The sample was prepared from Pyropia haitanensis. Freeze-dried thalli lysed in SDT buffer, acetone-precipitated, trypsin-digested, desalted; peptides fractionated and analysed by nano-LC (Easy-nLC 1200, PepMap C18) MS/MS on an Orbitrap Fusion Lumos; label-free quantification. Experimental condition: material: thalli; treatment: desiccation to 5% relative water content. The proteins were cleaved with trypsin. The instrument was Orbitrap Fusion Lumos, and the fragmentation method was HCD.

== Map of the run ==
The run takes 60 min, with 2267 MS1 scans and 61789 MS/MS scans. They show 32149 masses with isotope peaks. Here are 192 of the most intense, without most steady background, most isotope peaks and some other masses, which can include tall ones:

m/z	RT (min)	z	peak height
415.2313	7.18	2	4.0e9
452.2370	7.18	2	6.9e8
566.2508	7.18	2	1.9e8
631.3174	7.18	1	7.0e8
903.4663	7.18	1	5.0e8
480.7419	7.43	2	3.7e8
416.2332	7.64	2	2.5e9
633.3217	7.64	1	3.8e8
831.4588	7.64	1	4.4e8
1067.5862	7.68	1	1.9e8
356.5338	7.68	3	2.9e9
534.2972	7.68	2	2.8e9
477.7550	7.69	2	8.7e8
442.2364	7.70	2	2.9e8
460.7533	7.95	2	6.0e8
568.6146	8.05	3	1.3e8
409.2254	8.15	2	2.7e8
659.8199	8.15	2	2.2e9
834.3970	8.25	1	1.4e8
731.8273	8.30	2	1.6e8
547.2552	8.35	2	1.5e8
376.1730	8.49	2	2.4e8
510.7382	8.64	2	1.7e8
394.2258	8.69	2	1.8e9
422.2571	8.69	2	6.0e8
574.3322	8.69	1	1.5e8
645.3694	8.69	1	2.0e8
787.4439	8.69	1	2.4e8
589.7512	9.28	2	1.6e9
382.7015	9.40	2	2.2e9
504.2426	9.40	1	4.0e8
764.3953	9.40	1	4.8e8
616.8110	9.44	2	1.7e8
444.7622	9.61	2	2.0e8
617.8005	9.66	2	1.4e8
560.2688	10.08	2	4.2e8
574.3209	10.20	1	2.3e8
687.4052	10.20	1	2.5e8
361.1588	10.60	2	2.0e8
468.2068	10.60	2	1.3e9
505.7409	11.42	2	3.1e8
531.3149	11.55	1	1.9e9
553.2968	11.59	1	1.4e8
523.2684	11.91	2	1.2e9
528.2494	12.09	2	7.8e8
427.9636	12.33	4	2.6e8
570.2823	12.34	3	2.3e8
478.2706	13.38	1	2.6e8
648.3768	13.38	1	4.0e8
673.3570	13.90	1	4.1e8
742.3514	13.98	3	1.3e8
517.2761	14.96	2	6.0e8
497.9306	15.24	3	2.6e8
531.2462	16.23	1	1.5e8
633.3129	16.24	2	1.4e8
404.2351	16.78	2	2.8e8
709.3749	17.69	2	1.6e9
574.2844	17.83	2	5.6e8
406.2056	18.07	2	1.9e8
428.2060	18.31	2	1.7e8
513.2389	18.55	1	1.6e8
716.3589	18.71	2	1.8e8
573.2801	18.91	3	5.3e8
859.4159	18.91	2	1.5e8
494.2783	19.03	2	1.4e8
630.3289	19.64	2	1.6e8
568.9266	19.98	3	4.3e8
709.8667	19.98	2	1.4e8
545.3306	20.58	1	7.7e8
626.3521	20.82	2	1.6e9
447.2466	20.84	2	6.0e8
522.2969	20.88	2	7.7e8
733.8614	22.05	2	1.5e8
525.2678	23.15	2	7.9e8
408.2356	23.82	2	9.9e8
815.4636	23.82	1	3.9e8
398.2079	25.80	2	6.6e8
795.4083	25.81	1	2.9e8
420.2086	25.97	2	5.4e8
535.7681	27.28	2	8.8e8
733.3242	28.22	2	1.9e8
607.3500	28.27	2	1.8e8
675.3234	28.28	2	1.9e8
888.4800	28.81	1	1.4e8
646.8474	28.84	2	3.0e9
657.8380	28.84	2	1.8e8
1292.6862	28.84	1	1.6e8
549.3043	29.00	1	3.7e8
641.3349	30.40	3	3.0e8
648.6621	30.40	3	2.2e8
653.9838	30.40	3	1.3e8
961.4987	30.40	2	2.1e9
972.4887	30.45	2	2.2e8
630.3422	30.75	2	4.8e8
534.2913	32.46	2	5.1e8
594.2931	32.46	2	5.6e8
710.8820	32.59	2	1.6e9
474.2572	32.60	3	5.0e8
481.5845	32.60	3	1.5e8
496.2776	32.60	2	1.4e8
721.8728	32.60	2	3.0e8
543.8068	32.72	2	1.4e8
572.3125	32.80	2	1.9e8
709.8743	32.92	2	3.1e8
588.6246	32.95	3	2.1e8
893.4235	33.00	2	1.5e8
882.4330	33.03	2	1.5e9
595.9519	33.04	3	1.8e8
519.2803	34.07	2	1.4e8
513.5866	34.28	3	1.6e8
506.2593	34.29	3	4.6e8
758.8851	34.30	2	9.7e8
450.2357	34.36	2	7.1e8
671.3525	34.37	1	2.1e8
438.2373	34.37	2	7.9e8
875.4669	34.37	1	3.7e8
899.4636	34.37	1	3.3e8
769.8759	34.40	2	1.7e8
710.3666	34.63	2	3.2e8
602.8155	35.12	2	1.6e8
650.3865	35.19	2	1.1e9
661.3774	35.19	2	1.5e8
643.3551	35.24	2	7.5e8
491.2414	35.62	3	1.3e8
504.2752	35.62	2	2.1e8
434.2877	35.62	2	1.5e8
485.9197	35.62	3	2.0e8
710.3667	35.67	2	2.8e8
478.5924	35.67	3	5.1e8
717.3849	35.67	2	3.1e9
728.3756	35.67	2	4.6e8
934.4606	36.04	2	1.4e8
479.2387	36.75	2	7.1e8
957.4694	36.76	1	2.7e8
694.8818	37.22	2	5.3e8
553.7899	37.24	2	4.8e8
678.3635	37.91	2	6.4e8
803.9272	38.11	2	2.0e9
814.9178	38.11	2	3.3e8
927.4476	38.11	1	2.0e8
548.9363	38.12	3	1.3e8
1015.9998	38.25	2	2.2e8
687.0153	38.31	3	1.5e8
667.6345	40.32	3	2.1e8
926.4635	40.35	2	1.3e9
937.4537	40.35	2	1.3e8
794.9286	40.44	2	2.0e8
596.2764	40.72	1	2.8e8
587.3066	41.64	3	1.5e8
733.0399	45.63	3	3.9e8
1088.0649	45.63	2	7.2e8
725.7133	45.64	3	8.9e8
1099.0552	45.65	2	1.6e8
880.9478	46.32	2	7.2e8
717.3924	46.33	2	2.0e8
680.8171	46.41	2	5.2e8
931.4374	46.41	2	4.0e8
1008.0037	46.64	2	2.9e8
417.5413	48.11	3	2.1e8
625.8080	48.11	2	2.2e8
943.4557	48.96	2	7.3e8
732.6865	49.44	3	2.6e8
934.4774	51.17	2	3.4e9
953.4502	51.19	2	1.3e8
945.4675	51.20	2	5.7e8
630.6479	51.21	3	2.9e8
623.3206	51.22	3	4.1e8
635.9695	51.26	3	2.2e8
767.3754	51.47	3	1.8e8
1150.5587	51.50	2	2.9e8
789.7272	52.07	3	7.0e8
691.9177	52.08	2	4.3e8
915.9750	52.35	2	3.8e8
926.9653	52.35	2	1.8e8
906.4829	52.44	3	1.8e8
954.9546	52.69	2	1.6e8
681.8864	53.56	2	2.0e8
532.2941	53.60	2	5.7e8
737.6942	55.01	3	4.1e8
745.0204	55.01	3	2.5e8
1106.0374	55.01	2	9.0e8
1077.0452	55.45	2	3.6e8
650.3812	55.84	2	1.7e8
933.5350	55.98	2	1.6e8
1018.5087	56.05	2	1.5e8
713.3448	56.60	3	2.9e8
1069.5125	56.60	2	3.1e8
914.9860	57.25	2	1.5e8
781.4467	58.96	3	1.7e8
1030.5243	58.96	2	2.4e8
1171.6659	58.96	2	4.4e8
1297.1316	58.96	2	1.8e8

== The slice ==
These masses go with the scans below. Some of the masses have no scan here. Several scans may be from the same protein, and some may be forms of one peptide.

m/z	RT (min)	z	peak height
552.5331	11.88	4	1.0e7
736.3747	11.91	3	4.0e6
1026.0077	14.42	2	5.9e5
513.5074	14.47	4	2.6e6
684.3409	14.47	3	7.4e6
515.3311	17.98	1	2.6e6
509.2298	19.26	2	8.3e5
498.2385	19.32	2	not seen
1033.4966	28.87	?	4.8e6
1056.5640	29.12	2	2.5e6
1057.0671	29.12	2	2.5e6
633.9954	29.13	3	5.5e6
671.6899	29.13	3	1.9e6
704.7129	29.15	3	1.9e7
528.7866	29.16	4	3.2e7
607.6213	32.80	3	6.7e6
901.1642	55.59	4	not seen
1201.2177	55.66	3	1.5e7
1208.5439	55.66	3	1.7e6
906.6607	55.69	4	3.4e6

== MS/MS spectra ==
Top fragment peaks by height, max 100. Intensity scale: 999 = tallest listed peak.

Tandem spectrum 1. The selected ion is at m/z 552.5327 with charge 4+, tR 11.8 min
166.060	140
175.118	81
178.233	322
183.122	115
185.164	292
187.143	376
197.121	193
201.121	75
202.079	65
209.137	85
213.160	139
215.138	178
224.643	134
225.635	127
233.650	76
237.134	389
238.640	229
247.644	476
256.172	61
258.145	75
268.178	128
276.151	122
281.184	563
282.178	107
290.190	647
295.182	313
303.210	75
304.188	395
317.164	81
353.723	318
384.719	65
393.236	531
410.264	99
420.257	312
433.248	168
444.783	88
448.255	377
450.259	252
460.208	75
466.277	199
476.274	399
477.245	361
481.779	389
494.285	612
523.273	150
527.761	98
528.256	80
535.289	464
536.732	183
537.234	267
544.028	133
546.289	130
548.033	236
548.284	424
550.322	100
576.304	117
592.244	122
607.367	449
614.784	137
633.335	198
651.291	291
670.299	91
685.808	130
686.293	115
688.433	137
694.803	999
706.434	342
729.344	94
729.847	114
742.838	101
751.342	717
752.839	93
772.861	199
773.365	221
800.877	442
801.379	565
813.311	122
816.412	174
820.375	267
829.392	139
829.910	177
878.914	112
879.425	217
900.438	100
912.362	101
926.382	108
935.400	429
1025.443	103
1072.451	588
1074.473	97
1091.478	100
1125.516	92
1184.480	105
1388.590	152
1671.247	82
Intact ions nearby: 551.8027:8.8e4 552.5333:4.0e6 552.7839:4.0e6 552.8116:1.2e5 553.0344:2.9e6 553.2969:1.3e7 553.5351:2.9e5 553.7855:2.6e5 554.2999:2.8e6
Hits:
1) RVHTIVISTQHDDEVSNEK [high, 99%]
Interpreted peaks:
  276.151 y2
  576.304 y5
  820.375 y7
  935.400 y8
  1072.451 y9
  536.732 y9++
  651.291 y11++
  1388.590 y12
  694.803 y12++
  751.342 y13++
  800.877 y14++
  256.172 b2
  393.236 b3
  197.121 b3++
  494.285 b4
  247.644 b4++
  607.367 b5
  304.188 b5++
  706.434 b6
  353.723 b6++
  410.264 b7++
  816.412 b14++
  258.145 y2-H2O
  460.208 y4-NH3
  592.244 y10-NH3++
  685.808 y12-H2O++
  686.293 y12-NH3++
  742.838 y13-NH3++
  476.274 b4-H2O
  238.640 b4-H2O++
  295.182 b5-H2O++
  688.433 b6-H2O
  444.783 b8-H2O++
  548.033 prec-H2O++++
  548.284 prec-NH3++++
  185.164 int IV-CO
  187.143 int TI-CO
  213.160 int IV
  215.138 int TI
  237.134 int VH
  801.379 y14++ isotope

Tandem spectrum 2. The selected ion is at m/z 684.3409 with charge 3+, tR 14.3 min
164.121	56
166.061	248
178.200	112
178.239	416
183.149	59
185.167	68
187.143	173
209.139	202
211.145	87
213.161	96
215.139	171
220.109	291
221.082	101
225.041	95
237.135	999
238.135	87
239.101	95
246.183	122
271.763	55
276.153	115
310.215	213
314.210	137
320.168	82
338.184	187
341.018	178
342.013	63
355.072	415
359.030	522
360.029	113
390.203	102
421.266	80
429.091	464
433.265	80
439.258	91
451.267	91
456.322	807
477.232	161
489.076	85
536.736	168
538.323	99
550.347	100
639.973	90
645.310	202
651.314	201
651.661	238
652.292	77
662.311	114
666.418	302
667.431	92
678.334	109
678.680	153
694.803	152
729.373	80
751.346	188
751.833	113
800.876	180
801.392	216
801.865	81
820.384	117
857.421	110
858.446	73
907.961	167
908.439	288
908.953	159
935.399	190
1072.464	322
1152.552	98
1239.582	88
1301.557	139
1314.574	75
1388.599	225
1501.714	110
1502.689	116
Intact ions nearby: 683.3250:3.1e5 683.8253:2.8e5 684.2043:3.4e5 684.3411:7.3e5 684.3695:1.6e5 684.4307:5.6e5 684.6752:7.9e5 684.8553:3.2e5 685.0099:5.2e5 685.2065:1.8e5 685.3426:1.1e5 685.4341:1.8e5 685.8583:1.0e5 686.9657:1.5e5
Compared with scan 1, the neutral mass is about 156.10 Da lighter. Shared peaks include that scan's y7, y8, y9, y9++, y12, y12++, y13++ and y14++. Shifted by that mass: scan 1's b3 to 237.135 (b2 here), b4 to 338.184 (b3 here), b5 to 451.267 (b4 here).
Hits:
1) VHTIVISTQHDDEVSNEK [high, 99%]
Interpreted peaks:
  276.153 y2
  390.203 y3
  477.232 y4
  820.384 y7
  935.399 y8
  1072.464 y9
  536.736 y9++
  1301.557 y11
  1388.599 y12
  694.803 y12++
  751.346 y13++
  800.876 y14++
  857.421 y15++
  237.135 b2
  338.184 b3
  451.267 b4
  320.168 b3-H2O
  209.139 a2
  678.334 prec-H2O+++
  314.210 int TIV

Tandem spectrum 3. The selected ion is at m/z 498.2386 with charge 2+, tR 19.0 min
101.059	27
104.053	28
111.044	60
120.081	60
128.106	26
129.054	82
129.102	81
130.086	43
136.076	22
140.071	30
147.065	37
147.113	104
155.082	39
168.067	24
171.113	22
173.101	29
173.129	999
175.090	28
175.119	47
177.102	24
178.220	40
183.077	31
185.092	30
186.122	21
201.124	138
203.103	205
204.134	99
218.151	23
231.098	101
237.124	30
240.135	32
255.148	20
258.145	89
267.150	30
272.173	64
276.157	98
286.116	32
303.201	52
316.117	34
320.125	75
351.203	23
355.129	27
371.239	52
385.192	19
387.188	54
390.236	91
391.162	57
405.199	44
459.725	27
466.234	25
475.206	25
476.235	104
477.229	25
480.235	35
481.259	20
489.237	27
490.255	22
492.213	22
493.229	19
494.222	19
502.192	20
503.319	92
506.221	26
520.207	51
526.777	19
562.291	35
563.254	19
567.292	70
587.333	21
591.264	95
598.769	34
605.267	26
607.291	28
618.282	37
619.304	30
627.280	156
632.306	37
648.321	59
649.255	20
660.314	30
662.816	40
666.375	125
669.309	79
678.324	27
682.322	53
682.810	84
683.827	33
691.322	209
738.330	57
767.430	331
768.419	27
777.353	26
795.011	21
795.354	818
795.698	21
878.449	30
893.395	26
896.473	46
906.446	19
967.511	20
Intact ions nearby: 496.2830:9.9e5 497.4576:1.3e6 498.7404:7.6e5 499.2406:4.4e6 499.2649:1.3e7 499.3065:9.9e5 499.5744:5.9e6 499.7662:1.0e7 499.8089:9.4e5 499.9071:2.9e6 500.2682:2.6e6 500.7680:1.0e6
Hits:
1) SIGFDAEEK [high, 99%]
Interpreted peaks:
  147.113 y1
  276.157 y2
  405.199 y3
  476.235 y4
  591.264 y5
  738.330 y6
  795.354 y7
  201.124 b2
  258.145 b3
  129.102 y1-H2O
  130.086 y1-NH3
  387.188 y3-H2O
  240.135 b3-H2O
  173.129 a2
  489.237 prec-H2O++
  171.113 int IG
  316.117 int DAE
  320.125 int GFD
  391.162 int GFDA
  120.081 imm(F)

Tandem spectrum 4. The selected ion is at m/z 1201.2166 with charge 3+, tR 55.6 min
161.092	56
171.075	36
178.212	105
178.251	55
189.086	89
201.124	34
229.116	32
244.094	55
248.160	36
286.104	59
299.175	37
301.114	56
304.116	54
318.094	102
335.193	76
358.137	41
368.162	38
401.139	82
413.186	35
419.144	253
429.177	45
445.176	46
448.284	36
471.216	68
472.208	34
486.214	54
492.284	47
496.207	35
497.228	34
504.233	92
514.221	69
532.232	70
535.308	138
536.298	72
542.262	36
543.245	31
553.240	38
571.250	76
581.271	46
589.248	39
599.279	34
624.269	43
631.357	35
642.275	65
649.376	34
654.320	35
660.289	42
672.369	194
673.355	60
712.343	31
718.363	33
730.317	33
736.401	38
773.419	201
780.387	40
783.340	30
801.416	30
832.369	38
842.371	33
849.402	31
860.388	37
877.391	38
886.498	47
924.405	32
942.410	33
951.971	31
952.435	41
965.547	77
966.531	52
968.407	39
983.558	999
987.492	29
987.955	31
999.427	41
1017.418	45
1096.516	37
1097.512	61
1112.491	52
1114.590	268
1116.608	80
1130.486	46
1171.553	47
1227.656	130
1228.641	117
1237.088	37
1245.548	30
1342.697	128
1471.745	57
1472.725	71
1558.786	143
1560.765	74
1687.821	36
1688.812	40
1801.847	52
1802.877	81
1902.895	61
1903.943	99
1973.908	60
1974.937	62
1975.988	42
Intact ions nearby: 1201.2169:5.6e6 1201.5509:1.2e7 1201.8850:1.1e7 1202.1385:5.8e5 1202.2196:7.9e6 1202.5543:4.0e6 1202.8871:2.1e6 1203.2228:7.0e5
Hits:
1) TSDDLGAGDQGIMFGYATNESEDLMPLTHSLSTK [high, 99%]
Interpreted peaks:
  248.160 y2
  335.193 y3
  448.284 y4
  535.308 y5
  672.369 y6
  773.419 y7
  886.498 y8
  983.558 y9
  492.284 y9++
  1114.590 y10
  1227.656 y11
  1342.697 y12
  1471.745 y13
  1558.786 y14
  1687.821 y15
  1801.847 y16
  1902.895 y17
  951.971 y17++
  987.492 y18++
  1097.512 y20++
  189.086 b2
  304.116 b3
  419.144 b4
  532.232 b5
  589.248 b6
  660.289 b7
  1017.418 b11
  1130.486 b12
  965.547 y9-H2O
  966.531 y9-NH3
  171.075 b2-H2O
  286.104 b3-H2O
  514.221 b5-H2O
  642.275 b7-H2O
  1112.491 b12-H2O
  161.092 a2
  504.233 a5
  201.124 int SL
  229.116 int DL
  244.094 int DQ
  299.175 int QGI
  301.114 int GDQ
  318.094 int SDD
  358.137 int GDQG
  368.162 int FGY
  1688.812 y15 isotope

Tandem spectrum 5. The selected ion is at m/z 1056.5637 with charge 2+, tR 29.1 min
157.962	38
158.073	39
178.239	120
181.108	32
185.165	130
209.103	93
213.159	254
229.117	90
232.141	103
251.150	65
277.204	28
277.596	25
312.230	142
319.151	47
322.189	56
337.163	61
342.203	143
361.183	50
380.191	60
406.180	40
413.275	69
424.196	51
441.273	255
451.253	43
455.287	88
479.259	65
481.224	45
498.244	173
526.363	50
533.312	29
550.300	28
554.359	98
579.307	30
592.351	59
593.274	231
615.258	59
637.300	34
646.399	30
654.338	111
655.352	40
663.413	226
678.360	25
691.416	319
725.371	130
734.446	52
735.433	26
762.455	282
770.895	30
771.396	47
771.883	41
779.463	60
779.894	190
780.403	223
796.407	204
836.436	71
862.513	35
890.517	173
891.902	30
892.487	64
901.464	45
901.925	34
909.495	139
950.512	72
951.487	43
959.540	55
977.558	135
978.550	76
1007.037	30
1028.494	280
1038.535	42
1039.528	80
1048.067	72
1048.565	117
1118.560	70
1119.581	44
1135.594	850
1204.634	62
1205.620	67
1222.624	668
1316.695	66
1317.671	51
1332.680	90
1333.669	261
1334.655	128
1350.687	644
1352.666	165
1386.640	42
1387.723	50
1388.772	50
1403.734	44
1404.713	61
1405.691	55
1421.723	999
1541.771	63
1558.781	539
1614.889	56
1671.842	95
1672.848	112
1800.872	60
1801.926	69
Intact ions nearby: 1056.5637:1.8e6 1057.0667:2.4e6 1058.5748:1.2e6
Hits:
1) VLVELHAQSPEIAAGVHEGR [high, 99%]
Interpreted peaks:
  232.141 y2
  361.183 y3
  498.244 y4
  654.338 y6
  725.371 y7
  796.407 y8
  909.495 y9
  1038.535 y10
  1135.594 y11
  1222.624 y12
  1350.687 y13
  1421.723 y14
  1558.781 y15
  779.894 y15++
  1671.842 y16
  836.436 y16++
  1007.037 y19++
  213.159 b2
  312.230 b3
  441.273 b4
  554.359 b5
  691.416 b6
  762.455 b7
  890.517 b8
  977.558 b9
  1614.889 b16
  481.224 y4-NH3
  579.307 y5-H2O
  637.300 y6-NH3
  1118.560 y11-NH3
  1332.680 y13-H2O
  1333.669 y13-NH3
  1404.713 y14-NH3
  1541.771 y15-NH3
  770.895 y15-H2O++
  959.540 b9-H2O
  185.165 a2
  413.275 a4
  526.363 a5
  862.513 a8
  1048.067 prec-NH3++
  181.108 int HA-CO
  209.103 int HA
  251.150 int LH
  322.189 int LHA
  337.163 int HAQ
  342.203 int LVE
  424.196 int HAQS
  455.287 int LVEL
  771.396 y15-H2O++ isotope
  1048.565 prec-NH3++ isotope
  1672.848 y16 isotope

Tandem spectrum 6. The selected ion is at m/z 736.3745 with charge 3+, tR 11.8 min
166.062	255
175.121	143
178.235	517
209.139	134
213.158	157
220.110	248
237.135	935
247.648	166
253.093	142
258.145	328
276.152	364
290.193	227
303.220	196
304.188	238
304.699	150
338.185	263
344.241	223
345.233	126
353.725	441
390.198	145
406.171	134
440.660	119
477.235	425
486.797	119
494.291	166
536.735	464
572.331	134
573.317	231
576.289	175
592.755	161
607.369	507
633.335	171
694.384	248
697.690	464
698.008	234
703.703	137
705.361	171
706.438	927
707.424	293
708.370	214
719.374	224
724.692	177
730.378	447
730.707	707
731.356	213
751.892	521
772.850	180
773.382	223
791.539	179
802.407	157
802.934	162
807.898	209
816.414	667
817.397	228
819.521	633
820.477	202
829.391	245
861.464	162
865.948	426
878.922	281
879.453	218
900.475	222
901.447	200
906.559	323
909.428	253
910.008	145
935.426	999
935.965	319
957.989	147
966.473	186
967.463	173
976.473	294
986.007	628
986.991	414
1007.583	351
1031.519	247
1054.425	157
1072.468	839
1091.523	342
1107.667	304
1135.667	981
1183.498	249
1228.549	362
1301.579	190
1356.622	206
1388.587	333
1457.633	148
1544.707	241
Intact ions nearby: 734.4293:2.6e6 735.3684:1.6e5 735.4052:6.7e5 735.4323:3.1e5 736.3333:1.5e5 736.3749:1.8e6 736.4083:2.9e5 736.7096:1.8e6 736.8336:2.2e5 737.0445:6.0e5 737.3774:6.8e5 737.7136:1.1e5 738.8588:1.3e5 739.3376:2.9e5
Same neutral mass as scan 1, at another charge and at about the same time. Recurring here: scan 1's b5++, b6, b6++, b14++, y2, y9, y9++ and y12.
Hits:
1) RVHTIVISTQHDDEVSNEK [high, 99%]
Interpreted peaks:
  276.152 y2
  390.198 y3
  477.235 y4
  576.289 y5
  1072.468 y9
  536.735 y9++
  1301.579 y11
  1388.587 y12
  976.473 y17++
  494.291 b4
  247.648 b4++
  607.369 b5
  304.188 b5++
  706.438 b6
  353.725 b6++
  819.521 b7
  906.559 b8
  1007.583 b9
  1135.667 b10
  694.384 b12++
  751.892 b13++
  816.414 b14++
  865.948 b15++
  966.473 b17++
  258.145 y2-H2O
  1054.425 y9-H2O
  1183.498 y10-NH3
  967.463 y17-H2O++
  807.898 b14-NH3++
  1107.667 a10
  730.378 prec-H2O+++
  730.707 prec-NH3+++
  209.139 int VH-CO
  237.135 int VH
  253.093 int HD
  338.185 int VHT

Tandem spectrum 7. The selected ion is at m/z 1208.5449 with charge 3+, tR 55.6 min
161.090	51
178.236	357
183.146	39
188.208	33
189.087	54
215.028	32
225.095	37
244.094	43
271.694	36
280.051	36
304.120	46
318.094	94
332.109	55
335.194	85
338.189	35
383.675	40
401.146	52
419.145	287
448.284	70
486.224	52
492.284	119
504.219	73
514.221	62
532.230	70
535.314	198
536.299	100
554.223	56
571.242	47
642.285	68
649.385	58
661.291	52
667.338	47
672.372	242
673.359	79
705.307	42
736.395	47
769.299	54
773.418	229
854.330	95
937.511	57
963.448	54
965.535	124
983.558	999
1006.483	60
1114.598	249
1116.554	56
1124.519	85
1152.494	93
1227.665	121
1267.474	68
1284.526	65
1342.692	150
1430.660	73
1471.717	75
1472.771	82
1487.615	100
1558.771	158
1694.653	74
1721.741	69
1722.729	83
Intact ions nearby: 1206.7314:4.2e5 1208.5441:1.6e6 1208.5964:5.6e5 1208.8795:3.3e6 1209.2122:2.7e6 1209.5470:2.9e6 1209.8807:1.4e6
Against scan 4, the neutral mass is about 21.98 Da heavier. The peaks in common include that scan's y7, y9, y9++, y10, y11, y12, y13 and y14. Shifted by that mass: scan 4's b12 to 1152.494.
Hits:
1) TSDDLGAGDQGIMFGYATNESEDLMPLTHSLSTK with a sodium ion in place of a proton (+21.982 Da) (unlocalised) [fairly high, 90%]
Interpreted peaks:
  335.194 y3
  448.284 y4
  535.314 y5
  672.372 y6
  773.418 y7
  983.558 y9
  492.284 y9++
  1114.598 y10
  1227.665 y11
  1342.692 y12
  1471.717 y13
  736.395 y13++
  1558.771 y14
  189.087 b2
  304.120 b3
  419.145 b4
  532.230 b5
  854.330 b9
  1152.494 b12
  1487.615 b15
  1721.741 b17
  965.535 y9-H2O
  514.221 b5-H2O
  571.242 b6-H2O
  642.285 b7-H2O
  161.090 a2
  244.094 int NE
  318.094 int SDD
  332.109 int SED

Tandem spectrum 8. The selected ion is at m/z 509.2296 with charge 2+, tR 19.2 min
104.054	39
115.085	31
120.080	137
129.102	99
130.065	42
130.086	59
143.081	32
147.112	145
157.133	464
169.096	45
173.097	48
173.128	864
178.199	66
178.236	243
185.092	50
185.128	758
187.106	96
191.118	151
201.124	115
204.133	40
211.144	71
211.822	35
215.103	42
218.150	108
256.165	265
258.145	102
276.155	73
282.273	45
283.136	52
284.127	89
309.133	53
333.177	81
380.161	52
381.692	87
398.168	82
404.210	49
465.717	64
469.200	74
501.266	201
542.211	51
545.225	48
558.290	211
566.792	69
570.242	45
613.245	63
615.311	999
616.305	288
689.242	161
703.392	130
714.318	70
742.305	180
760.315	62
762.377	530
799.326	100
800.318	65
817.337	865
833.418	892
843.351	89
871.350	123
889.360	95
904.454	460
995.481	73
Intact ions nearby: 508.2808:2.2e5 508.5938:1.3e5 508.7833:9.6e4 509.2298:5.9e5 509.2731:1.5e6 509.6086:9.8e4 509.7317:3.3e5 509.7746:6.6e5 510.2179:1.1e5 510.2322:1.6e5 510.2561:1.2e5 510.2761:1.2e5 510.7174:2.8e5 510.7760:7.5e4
Compared with scan 3, the neutral mass is about 21.98 Da heavier. Shared peaks include scan 3's b2, b3, y1 and y2. Moved by the same mass: that scan's y5 to 613.245, y6 to 760.315, y7 to 817.337.
Hits:
1) SIGFDAEEK and a sodium ion in place of a proton (+21.982 Da), position not fixed by the fragments [fairly high, 90%]
Interpreted peaks:
  147.112 y1
  276.155 y2
  613.245 y5
  760.315 y6
  817.337 y7
  465.717 y8++
  201.124 b2
  258.145 b3
  742.305 b7
  871.350 b8
  129.102 y1-H2O
  130.086 y1-NH3
  799.326 y7-H2O
  800.318 y7-NH3
  173.128 a2
  843.351 a8
  120.080 imm(F)

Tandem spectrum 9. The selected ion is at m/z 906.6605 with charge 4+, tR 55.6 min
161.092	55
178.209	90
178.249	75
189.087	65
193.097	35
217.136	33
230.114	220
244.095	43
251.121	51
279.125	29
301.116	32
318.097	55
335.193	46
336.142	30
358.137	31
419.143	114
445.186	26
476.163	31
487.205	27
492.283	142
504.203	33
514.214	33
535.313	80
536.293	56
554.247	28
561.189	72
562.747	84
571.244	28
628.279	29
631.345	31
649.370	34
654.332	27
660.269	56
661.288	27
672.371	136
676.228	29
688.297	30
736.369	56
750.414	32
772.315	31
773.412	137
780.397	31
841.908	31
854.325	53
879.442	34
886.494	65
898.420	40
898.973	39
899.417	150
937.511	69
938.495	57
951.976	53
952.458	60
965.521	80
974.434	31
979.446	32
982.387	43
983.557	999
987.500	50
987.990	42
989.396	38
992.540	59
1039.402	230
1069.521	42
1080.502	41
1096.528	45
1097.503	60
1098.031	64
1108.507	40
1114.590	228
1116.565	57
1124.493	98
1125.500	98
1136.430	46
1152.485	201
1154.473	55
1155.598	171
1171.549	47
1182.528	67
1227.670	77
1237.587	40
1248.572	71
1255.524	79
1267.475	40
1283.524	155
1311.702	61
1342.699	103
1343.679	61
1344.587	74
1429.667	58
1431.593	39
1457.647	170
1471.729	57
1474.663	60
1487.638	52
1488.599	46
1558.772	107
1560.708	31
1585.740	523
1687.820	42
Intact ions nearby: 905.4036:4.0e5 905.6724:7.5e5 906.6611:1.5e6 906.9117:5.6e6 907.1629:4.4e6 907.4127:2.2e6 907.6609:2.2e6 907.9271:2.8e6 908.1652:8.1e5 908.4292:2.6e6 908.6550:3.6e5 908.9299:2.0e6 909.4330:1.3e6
Same neutral mass as scan 7, in a different charge state and at about the same time. The peaks in common include that scan's y7, y9, y9++, y10, y11, y12, y13 and y14.
Hits:
1) TSDDLGAGDQGIMFGYATNESEDLMPLTHSLSTK and a sodium ion in place of a proton (+21.982 Da), position not fixed by the fragments [fairly high, 90%]
Interpreted peaks:
  335.193 y3
  535.313 y5
  672.371 y6
  773.412 y7
  886.494 y8
  983.557 y9
  492.283 y9++
  1114.590 y10
  1227.670 y11
  1342.699 y12
  1471.729 y13
  736.369 y13++
  1558.772 y14
  1687.820 y15
  951.976 y17++
  1097.503 y20++
  189.087 b2
  419.143 b4
  854.325 b9
  982.387 b10
  1039.402 b11
  1152.485 b12
  1283.524 b13
  1487.638 b15
  514.214 b5-H2O
  571.244 b6-H2O
  161.092 a2
  1124.493 a12
  1255.524 a13
  244.095 int NE
  318.097 int SDD
  336.142 int MFG
  649.370 int PLTHSL
  1125.500 a12 isotope

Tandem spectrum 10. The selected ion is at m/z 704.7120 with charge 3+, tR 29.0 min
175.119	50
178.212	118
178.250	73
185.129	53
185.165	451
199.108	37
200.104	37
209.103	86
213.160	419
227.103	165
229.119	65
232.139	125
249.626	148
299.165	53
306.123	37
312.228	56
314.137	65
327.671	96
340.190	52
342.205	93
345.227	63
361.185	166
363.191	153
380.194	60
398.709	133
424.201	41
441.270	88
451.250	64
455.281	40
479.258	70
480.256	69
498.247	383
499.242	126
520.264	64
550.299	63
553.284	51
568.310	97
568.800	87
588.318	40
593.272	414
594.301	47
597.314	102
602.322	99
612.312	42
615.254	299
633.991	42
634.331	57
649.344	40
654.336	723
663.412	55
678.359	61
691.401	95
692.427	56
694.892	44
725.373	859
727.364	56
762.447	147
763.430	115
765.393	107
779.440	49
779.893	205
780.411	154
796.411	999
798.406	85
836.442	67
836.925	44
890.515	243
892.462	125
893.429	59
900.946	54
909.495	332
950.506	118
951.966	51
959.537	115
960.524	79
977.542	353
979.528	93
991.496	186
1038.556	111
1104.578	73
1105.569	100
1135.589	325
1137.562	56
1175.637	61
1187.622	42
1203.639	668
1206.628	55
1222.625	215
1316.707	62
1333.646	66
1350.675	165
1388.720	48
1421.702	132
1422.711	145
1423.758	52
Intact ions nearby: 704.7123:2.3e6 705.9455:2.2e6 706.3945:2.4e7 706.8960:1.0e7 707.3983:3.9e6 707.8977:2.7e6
Same neutral mass as scan 5, at another charge and at about the same time. The peaks in common include scan 5's y8, y9, y11, y12, y13, y14, y15++ and y16++.
Hits:
1) VLVELHAQSPEIAAGVHEGR [high, 99%]
Interpreted peaks:
  175.119 y1
  232.139 y2
  361.185 y3
  498.247 y4
  249.626 y4++
  597.314 y5
  654.336 y6
  327.671 y6++
  725.373 y7
  363.191 y7++
  796.411 y8
  398.709 y8++
  909.495 y9
  1135.589 y11
  1222.625 y12
  1350.675 y13
  1421.702 y14
  779.893 y15++
  836.442 y16++
  900.946 y17++
  950.506 y18++
  213.160 b2
  312.228 b3
  441.270 b4
  691.401 b6
  762.447 b7
  890.515 b8
  977.542 b9
  1203.639 b11
  602.322 b11++
  1316.707 b12
  892.462 y9-NH3
  1333.646 y13-NH3
  959.537 b9-H2O
  960.524 b9-NH3
  185.165 a2
  185.129 int IA
  199.108 int PE-CO
  200.104 int AQ
  209.103 int HA
  227.103 int PE
  229.119 int VE
  314.137 int SPE
  340.190 int PEI
  342.205 int LVE
  380.194 int ELH
  1422.711 y14 isotope

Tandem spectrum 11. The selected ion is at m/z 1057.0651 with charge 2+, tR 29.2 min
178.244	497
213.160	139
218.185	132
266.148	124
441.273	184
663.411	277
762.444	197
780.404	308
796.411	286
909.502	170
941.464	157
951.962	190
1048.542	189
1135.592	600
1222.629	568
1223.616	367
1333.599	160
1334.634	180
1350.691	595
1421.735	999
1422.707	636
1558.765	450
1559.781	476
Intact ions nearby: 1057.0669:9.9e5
Hits:
1) VLVELHAQSPEIAAGVHEGR as its M+1 isotope [fairly high, 90%]
Interpreted peaks:
  796.411 y8
  909.502 y9
  1135.592 y11
  1222.629 y12
  1350.691 y13
  1421.735 y14
  1558.765 y15
  213.160 b2
  441.273 b4
  762.444 b7
  941.464 y18-H2O++
  1559.781 y15 isotope

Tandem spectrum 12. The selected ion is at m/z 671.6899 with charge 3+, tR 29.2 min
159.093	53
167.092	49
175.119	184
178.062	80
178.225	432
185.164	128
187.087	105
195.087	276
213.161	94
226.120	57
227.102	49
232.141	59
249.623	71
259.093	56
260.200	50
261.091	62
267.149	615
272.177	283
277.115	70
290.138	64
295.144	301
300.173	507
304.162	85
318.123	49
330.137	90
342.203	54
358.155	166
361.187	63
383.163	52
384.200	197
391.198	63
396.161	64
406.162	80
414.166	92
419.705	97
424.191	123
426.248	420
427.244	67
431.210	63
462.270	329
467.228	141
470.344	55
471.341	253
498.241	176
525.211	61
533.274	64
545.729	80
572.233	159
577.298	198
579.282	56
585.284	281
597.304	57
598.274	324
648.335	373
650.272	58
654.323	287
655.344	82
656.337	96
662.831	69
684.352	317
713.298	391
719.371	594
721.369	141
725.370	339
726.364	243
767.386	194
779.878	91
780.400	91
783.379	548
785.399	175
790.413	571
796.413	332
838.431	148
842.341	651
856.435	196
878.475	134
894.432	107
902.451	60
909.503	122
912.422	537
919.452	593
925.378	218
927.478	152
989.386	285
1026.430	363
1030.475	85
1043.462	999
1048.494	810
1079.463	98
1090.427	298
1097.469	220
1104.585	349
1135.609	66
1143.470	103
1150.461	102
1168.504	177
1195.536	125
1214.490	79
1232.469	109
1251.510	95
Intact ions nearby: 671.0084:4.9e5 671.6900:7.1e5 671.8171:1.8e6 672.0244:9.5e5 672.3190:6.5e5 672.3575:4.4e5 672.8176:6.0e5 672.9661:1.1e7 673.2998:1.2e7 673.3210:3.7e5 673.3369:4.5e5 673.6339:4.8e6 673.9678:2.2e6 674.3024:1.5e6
Compared with scan 5, this peptide measures about 99.06 Da lighter. The two peak together, so the shorter may have broken off the longer in the ion source. The peaks in common include scan 5's y2, y3, y4, y6, y7, y8, y9 and y15++. Moved by the same mass: that scan's b3 to 213.161 (b2 here), b4 to 342.203 (b3 here), b9 to 878.475 (b8 here).
Hits:
1) LVELHAQSPEIAAGVHEGR [fairly high, 90%]
Interpreted peaks:
  175.119 y1
  232.141 y2
  361.187 y3
  498.241 y4
  249.623 y4++
  597.304 y5
  654.323 y6
  725.370 y7
  796.413 y8
  909.503 y9
  779.878 y15++
  213.161 b2
  342.203 b3
  878.475 b8
  1104.585 b10
  185.164 a2

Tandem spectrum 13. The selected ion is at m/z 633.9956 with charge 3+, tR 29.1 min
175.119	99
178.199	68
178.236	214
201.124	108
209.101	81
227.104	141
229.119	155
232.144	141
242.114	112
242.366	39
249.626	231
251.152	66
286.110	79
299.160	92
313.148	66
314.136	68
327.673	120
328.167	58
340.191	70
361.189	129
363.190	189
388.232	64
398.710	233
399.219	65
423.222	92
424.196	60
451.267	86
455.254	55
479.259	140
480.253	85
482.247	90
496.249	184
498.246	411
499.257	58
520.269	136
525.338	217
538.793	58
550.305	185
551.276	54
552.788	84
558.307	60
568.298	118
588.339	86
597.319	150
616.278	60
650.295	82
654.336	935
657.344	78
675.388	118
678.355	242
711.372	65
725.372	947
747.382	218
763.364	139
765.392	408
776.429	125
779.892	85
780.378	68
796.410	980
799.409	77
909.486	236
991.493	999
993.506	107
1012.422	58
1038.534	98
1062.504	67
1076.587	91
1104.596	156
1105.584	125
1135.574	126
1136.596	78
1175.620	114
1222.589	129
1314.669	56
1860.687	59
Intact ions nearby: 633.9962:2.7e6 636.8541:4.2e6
Relative to scan 12, the neutral mass is about 113.08 Da lighter. The two peak together, so the shorter may have broken off the longer in the ion source. Recurring here: scan 12's y3, y4, y4++, y6, y7, y8, y9 and y15++. Shifted by that mass: scan 12's b3 to 229.119 (b2 here), b8 to 765.392 (b7 here), b10 to 991.493 (b9 here).
Hits:
1) VELHAQSPEIAAGVHEGR [high, 99%]
Interpreted peaks:
  175.119 y1
  232.144 y2
  361.189 y3
  498.246 y4
  249.626 y4++
  597.319 y5
  299.160 y5++
  654.336 y6
  327.673 y6++
  725.372 y7
  363.190 y7++
  796.410 y8
  398.710 y8++
  909.486 y9
  455.254 y9++
  1038.534 y10
  1135.574 y11
  568.298 y11++
  711.372 y14++
  779.892 y15++
  520.269 y15+++
  229.119 b2
  479.259 b4
  550.305 b5
  678.355 b6
  765.392 b7
  991.493 b9
  496.249 b9++
  552.788 b10++
  1175.620 b11
  747.382 b7-H2O
  201.124 a2
  451.267 a4
  227.104 int PE
  251.152 int LH
  314.136 int SPE
  340.191 int PEI
  424.196 int HAQS

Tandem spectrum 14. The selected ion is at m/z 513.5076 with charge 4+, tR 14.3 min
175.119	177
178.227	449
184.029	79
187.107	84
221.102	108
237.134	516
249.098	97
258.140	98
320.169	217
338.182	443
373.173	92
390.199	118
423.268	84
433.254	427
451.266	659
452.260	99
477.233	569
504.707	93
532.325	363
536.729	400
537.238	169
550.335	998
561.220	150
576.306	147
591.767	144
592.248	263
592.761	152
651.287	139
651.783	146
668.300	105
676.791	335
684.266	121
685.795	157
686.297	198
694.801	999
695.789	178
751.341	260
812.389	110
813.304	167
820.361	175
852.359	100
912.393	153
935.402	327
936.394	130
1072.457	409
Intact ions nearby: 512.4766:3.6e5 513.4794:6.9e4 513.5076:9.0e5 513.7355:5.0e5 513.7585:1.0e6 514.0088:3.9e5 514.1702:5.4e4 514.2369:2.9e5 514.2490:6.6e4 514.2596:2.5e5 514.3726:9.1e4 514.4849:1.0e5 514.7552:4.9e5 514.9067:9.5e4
The same neutral mass as scan 2, in a different charge state and at about the same time. Recurring here: that scan's b4, y3, y4, y8, y9, y9++, y12++ and y13++.
Hits:
1) VHTIVISTQHDDEVSNEK [high, 99%]
Interpreted peaks:
  390.199 y3
  477.233 y4
  576.306 y5
  820.361 y7
  935.402 y8
  1072.457 y9
  536.729 y9++
  651.287 y11++
  694.801 y12++
  751.341 y13++
  237.134 b2
  338.182 b3
  451.266 b4
  550.335 b5
  258.140 y2-H2O
  373.173 y3-NH3
  592.248 y10-NH3++
  685.795 y12-H2O++
  686.297 y12-NH3++
  320.169 b3-H2O
  433.254 b4-H2O
  532.325 b5-H2O
  423.268 a4
  187.107 int VS
  651.783 y11++ isotope

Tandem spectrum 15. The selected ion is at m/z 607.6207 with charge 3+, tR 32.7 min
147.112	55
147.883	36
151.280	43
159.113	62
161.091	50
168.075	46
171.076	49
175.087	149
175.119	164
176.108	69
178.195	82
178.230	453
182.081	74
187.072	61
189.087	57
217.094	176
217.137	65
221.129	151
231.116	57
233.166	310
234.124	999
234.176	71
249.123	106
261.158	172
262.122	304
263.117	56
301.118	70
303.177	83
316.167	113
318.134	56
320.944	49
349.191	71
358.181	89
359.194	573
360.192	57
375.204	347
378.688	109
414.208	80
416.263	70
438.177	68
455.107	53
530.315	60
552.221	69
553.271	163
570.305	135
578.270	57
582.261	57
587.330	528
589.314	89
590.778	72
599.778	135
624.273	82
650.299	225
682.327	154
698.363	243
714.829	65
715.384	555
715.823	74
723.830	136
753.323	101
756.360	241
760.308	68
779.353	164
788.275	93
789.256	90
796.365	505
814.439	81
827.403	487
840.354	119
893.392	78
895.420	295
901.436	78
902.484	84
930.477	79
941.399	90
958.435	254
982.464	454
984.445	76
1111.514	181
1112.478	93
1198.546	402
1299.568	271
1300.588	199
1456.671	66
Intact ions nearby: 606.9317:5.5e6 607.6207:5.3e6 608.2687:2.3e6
Hits:
1) NFLFTSESVNEGHPDK [high, 99%]
Interpreted peaks:
  147.112 y1
  359.194 y3
  553.271 y5
  682.327 y6
  796.365 y7
  895.420 y8
  982.464 y9
  1111.514 y10
  1198.546 y11
  599.778 y11++
  1299.568 y12
  650.299 y12++
  723.830 y13++
  262.122 b2
  375.204 b3
  590.778 y11-H2O++
  714.829 y13-H2O++
  358.181 b3-NH3
  234.124 a2
  171.076 int TS-H2O
  187.072 int EG
  189.087 int TS
  221.129 int FT-CO
  231.116 int FT-H2O
  249.123 int FT
  301.118 int NEG
  438.177 int NEGH

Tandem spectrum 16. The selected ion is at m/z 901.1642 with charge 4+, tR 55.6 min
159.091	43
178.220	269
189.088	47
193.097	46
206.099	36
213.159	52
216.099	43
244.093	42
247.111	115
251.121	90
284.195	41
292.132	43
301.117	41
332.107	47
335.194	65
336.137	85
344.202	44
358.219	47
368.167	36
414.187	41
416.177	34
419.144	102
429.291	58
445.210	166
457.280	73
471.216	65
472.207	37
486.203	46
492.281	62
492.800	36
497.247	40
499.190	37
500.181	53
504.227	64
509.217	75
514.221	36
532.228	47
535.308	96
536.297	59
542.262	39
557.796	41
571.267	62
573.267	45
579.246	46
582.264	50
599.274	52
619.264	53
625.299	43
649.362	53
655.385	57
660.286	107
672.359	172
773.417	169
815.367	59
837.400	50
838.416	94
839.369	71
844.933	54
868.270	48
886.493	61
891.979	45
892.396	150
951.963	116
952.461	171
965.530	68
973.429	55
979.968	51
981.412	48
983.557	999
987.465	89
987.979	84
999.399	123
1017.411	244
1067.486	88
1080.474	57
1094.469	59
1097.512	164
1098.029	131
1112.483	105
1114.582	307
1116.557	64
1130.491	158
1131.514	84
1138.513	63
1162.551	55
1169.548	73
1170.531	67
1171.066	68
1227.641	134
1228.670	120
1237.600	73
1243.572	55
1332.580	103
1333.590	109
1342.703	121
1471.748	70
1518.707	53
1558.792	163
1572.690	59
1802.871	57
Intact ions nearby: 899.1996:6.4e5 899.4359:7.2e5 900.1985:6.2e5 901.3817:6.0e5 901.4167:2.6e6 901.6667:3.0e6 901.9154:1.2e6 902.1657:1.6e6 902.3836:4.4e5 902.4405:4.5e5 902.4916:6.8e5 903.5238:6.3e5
Same neutral mass as scan 4, in a different charge state and at about the same time. Shared peaks include scan 4's y9, y9++, y10, y12, y13, y14, y17++ and y20++.
Hits:
1) TSDDLGAGDQGIMFGYATNESEDLMPLTHSLSTK [high, 99%]
Interpreted peaks:
  335.194 y3
  535.308 y5
  672.359 y6
  773.417 y7
  886.493 y8
  983.557 y9
  492.281 y9++
  1114.582 y10
  557.796 y10++
  1342.703 y12
  1471.748 y13
  1558.792 y14
  951.963 y17++
  987.465 y18++
  1097.512 y20++
  1171.066 y21++
  1138.513 y32+++
  189.088 b2
  419.144 b4
  532.228 b5
  660.286 b7
  1017.411 b11
  1130.491 b12
  159.091 y3-H2O++
  965.530 y9-H2O
  1162.551 y21-NH3++
  514.221 b5-H2O
  999.399 b11-H2O
  1112.483 b12-H2O
  504.227 a5
  216.099 int TN
  244.093 int DQ
  292.132 int GYA
  301.117 int GDQ
  332.107 int SED
  336.137 int MFG
  416.177 int ATNE
  952.461 y17++ isotope

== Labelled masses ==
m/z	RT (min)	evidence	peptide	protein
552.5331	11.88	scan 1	RVHTIVISTQHDDEVSNEK	Uncharacterized protein (A0ACC3C0V2)
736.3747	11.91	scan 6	RVHTIVISTQHDDEVSNEK	Uncharacterized protein (A0ACC3C0V2)
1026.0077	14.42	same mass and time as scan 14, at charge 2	VHTIVISTQHDDEVSNEK	Uncharacterized protein (A0ACC3C0V2)
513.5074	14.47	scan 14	VHTIVISTQHDDEVSNEK	Uncharacterized protein (A0ACC3C0V2)
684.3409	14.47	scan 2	VHTIVISTQHDDEVSNEK	Uncharacterized protein (A0ACC3C0V2)
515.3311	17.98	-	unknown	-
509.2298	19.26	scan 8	SIGFDAEEK + a sodium ion in place of a proton (+21.982 Da) (site open)	Uncharacterized protein (A0ACC3C0V2)
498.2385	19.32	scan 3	SIGFDAEEK	Uncharacterized protein (A0ACC3C0V2)
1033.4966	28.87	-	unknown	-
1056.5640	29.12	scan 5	VLVELHAQSPEIAAGVHEGR	Uncharacterized protein (A0ACC3C0V2)
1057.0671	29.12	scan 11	VLVELHAQSPEIAAGVHEGR as its M+1 isotope	Uncharacterized protein (A0ACC3C0V2)
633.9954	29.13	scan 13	VELHAQSPEIAAGVHEGR	Uncharacterized protein (A0ACC3C0V2)
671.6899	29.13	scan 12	LVELHAQSPEIAAGVHEGR	Uncharacterized protein (A0ACC3C0V2)
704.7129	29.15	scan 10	VLVELHAQSPEIAAGVHEGR	Uncharacterized protein (A0ACC3C0V2)
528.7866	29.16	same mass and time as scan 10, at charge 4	VLVELHAQSPEIAAGVHEGR	Uncharacterized protein (A0ACC3C0V2)
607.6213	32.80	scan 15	NFLFTSESVNEGHPDK	Uncharacterized protein (A0ACC3C0V2)
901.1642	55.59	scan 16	TSDDLGAGDQGIMFGYATNESEDLMPLTHSLSTK	Uncharacterized protein (A0ACC3C0V2)
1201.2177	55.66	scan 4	TSDDLGAGDQGIMFGYATNESEDLMPLTHSLSTK	Uncharacterized protein (A0ACC3C0V2)
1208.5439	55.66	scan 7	TSDDLGAGDQGIMFGYATNESEDLMPLTHSLSTK + a sodium ion in place of a proton (+21.982 Da) (site open)	Uncharacterized protein (A0ACC3C0V2)
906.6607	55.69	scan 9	TSDDLGAGDQGIMFGYATNESEDLMPLTHSLSTK and a sodium ion in place of a proton (+21.982 Da), position not fixed by the fragments	Uncharacterized protein (A0ACC3C0V2)

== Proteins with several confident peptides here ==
- Scans 1, 2, 3, 4, 5, 6, 7, 8, 9, 10, 11, 12, 13, 14, 15 and 16: 8 peptides of Uncharacterized protein (I4F81_006331, A0ACC3C0V2, Pyropia yezoensis). These scans cover residues 9-24, 81-89, 98-151 and 191-209 of its 387 residues.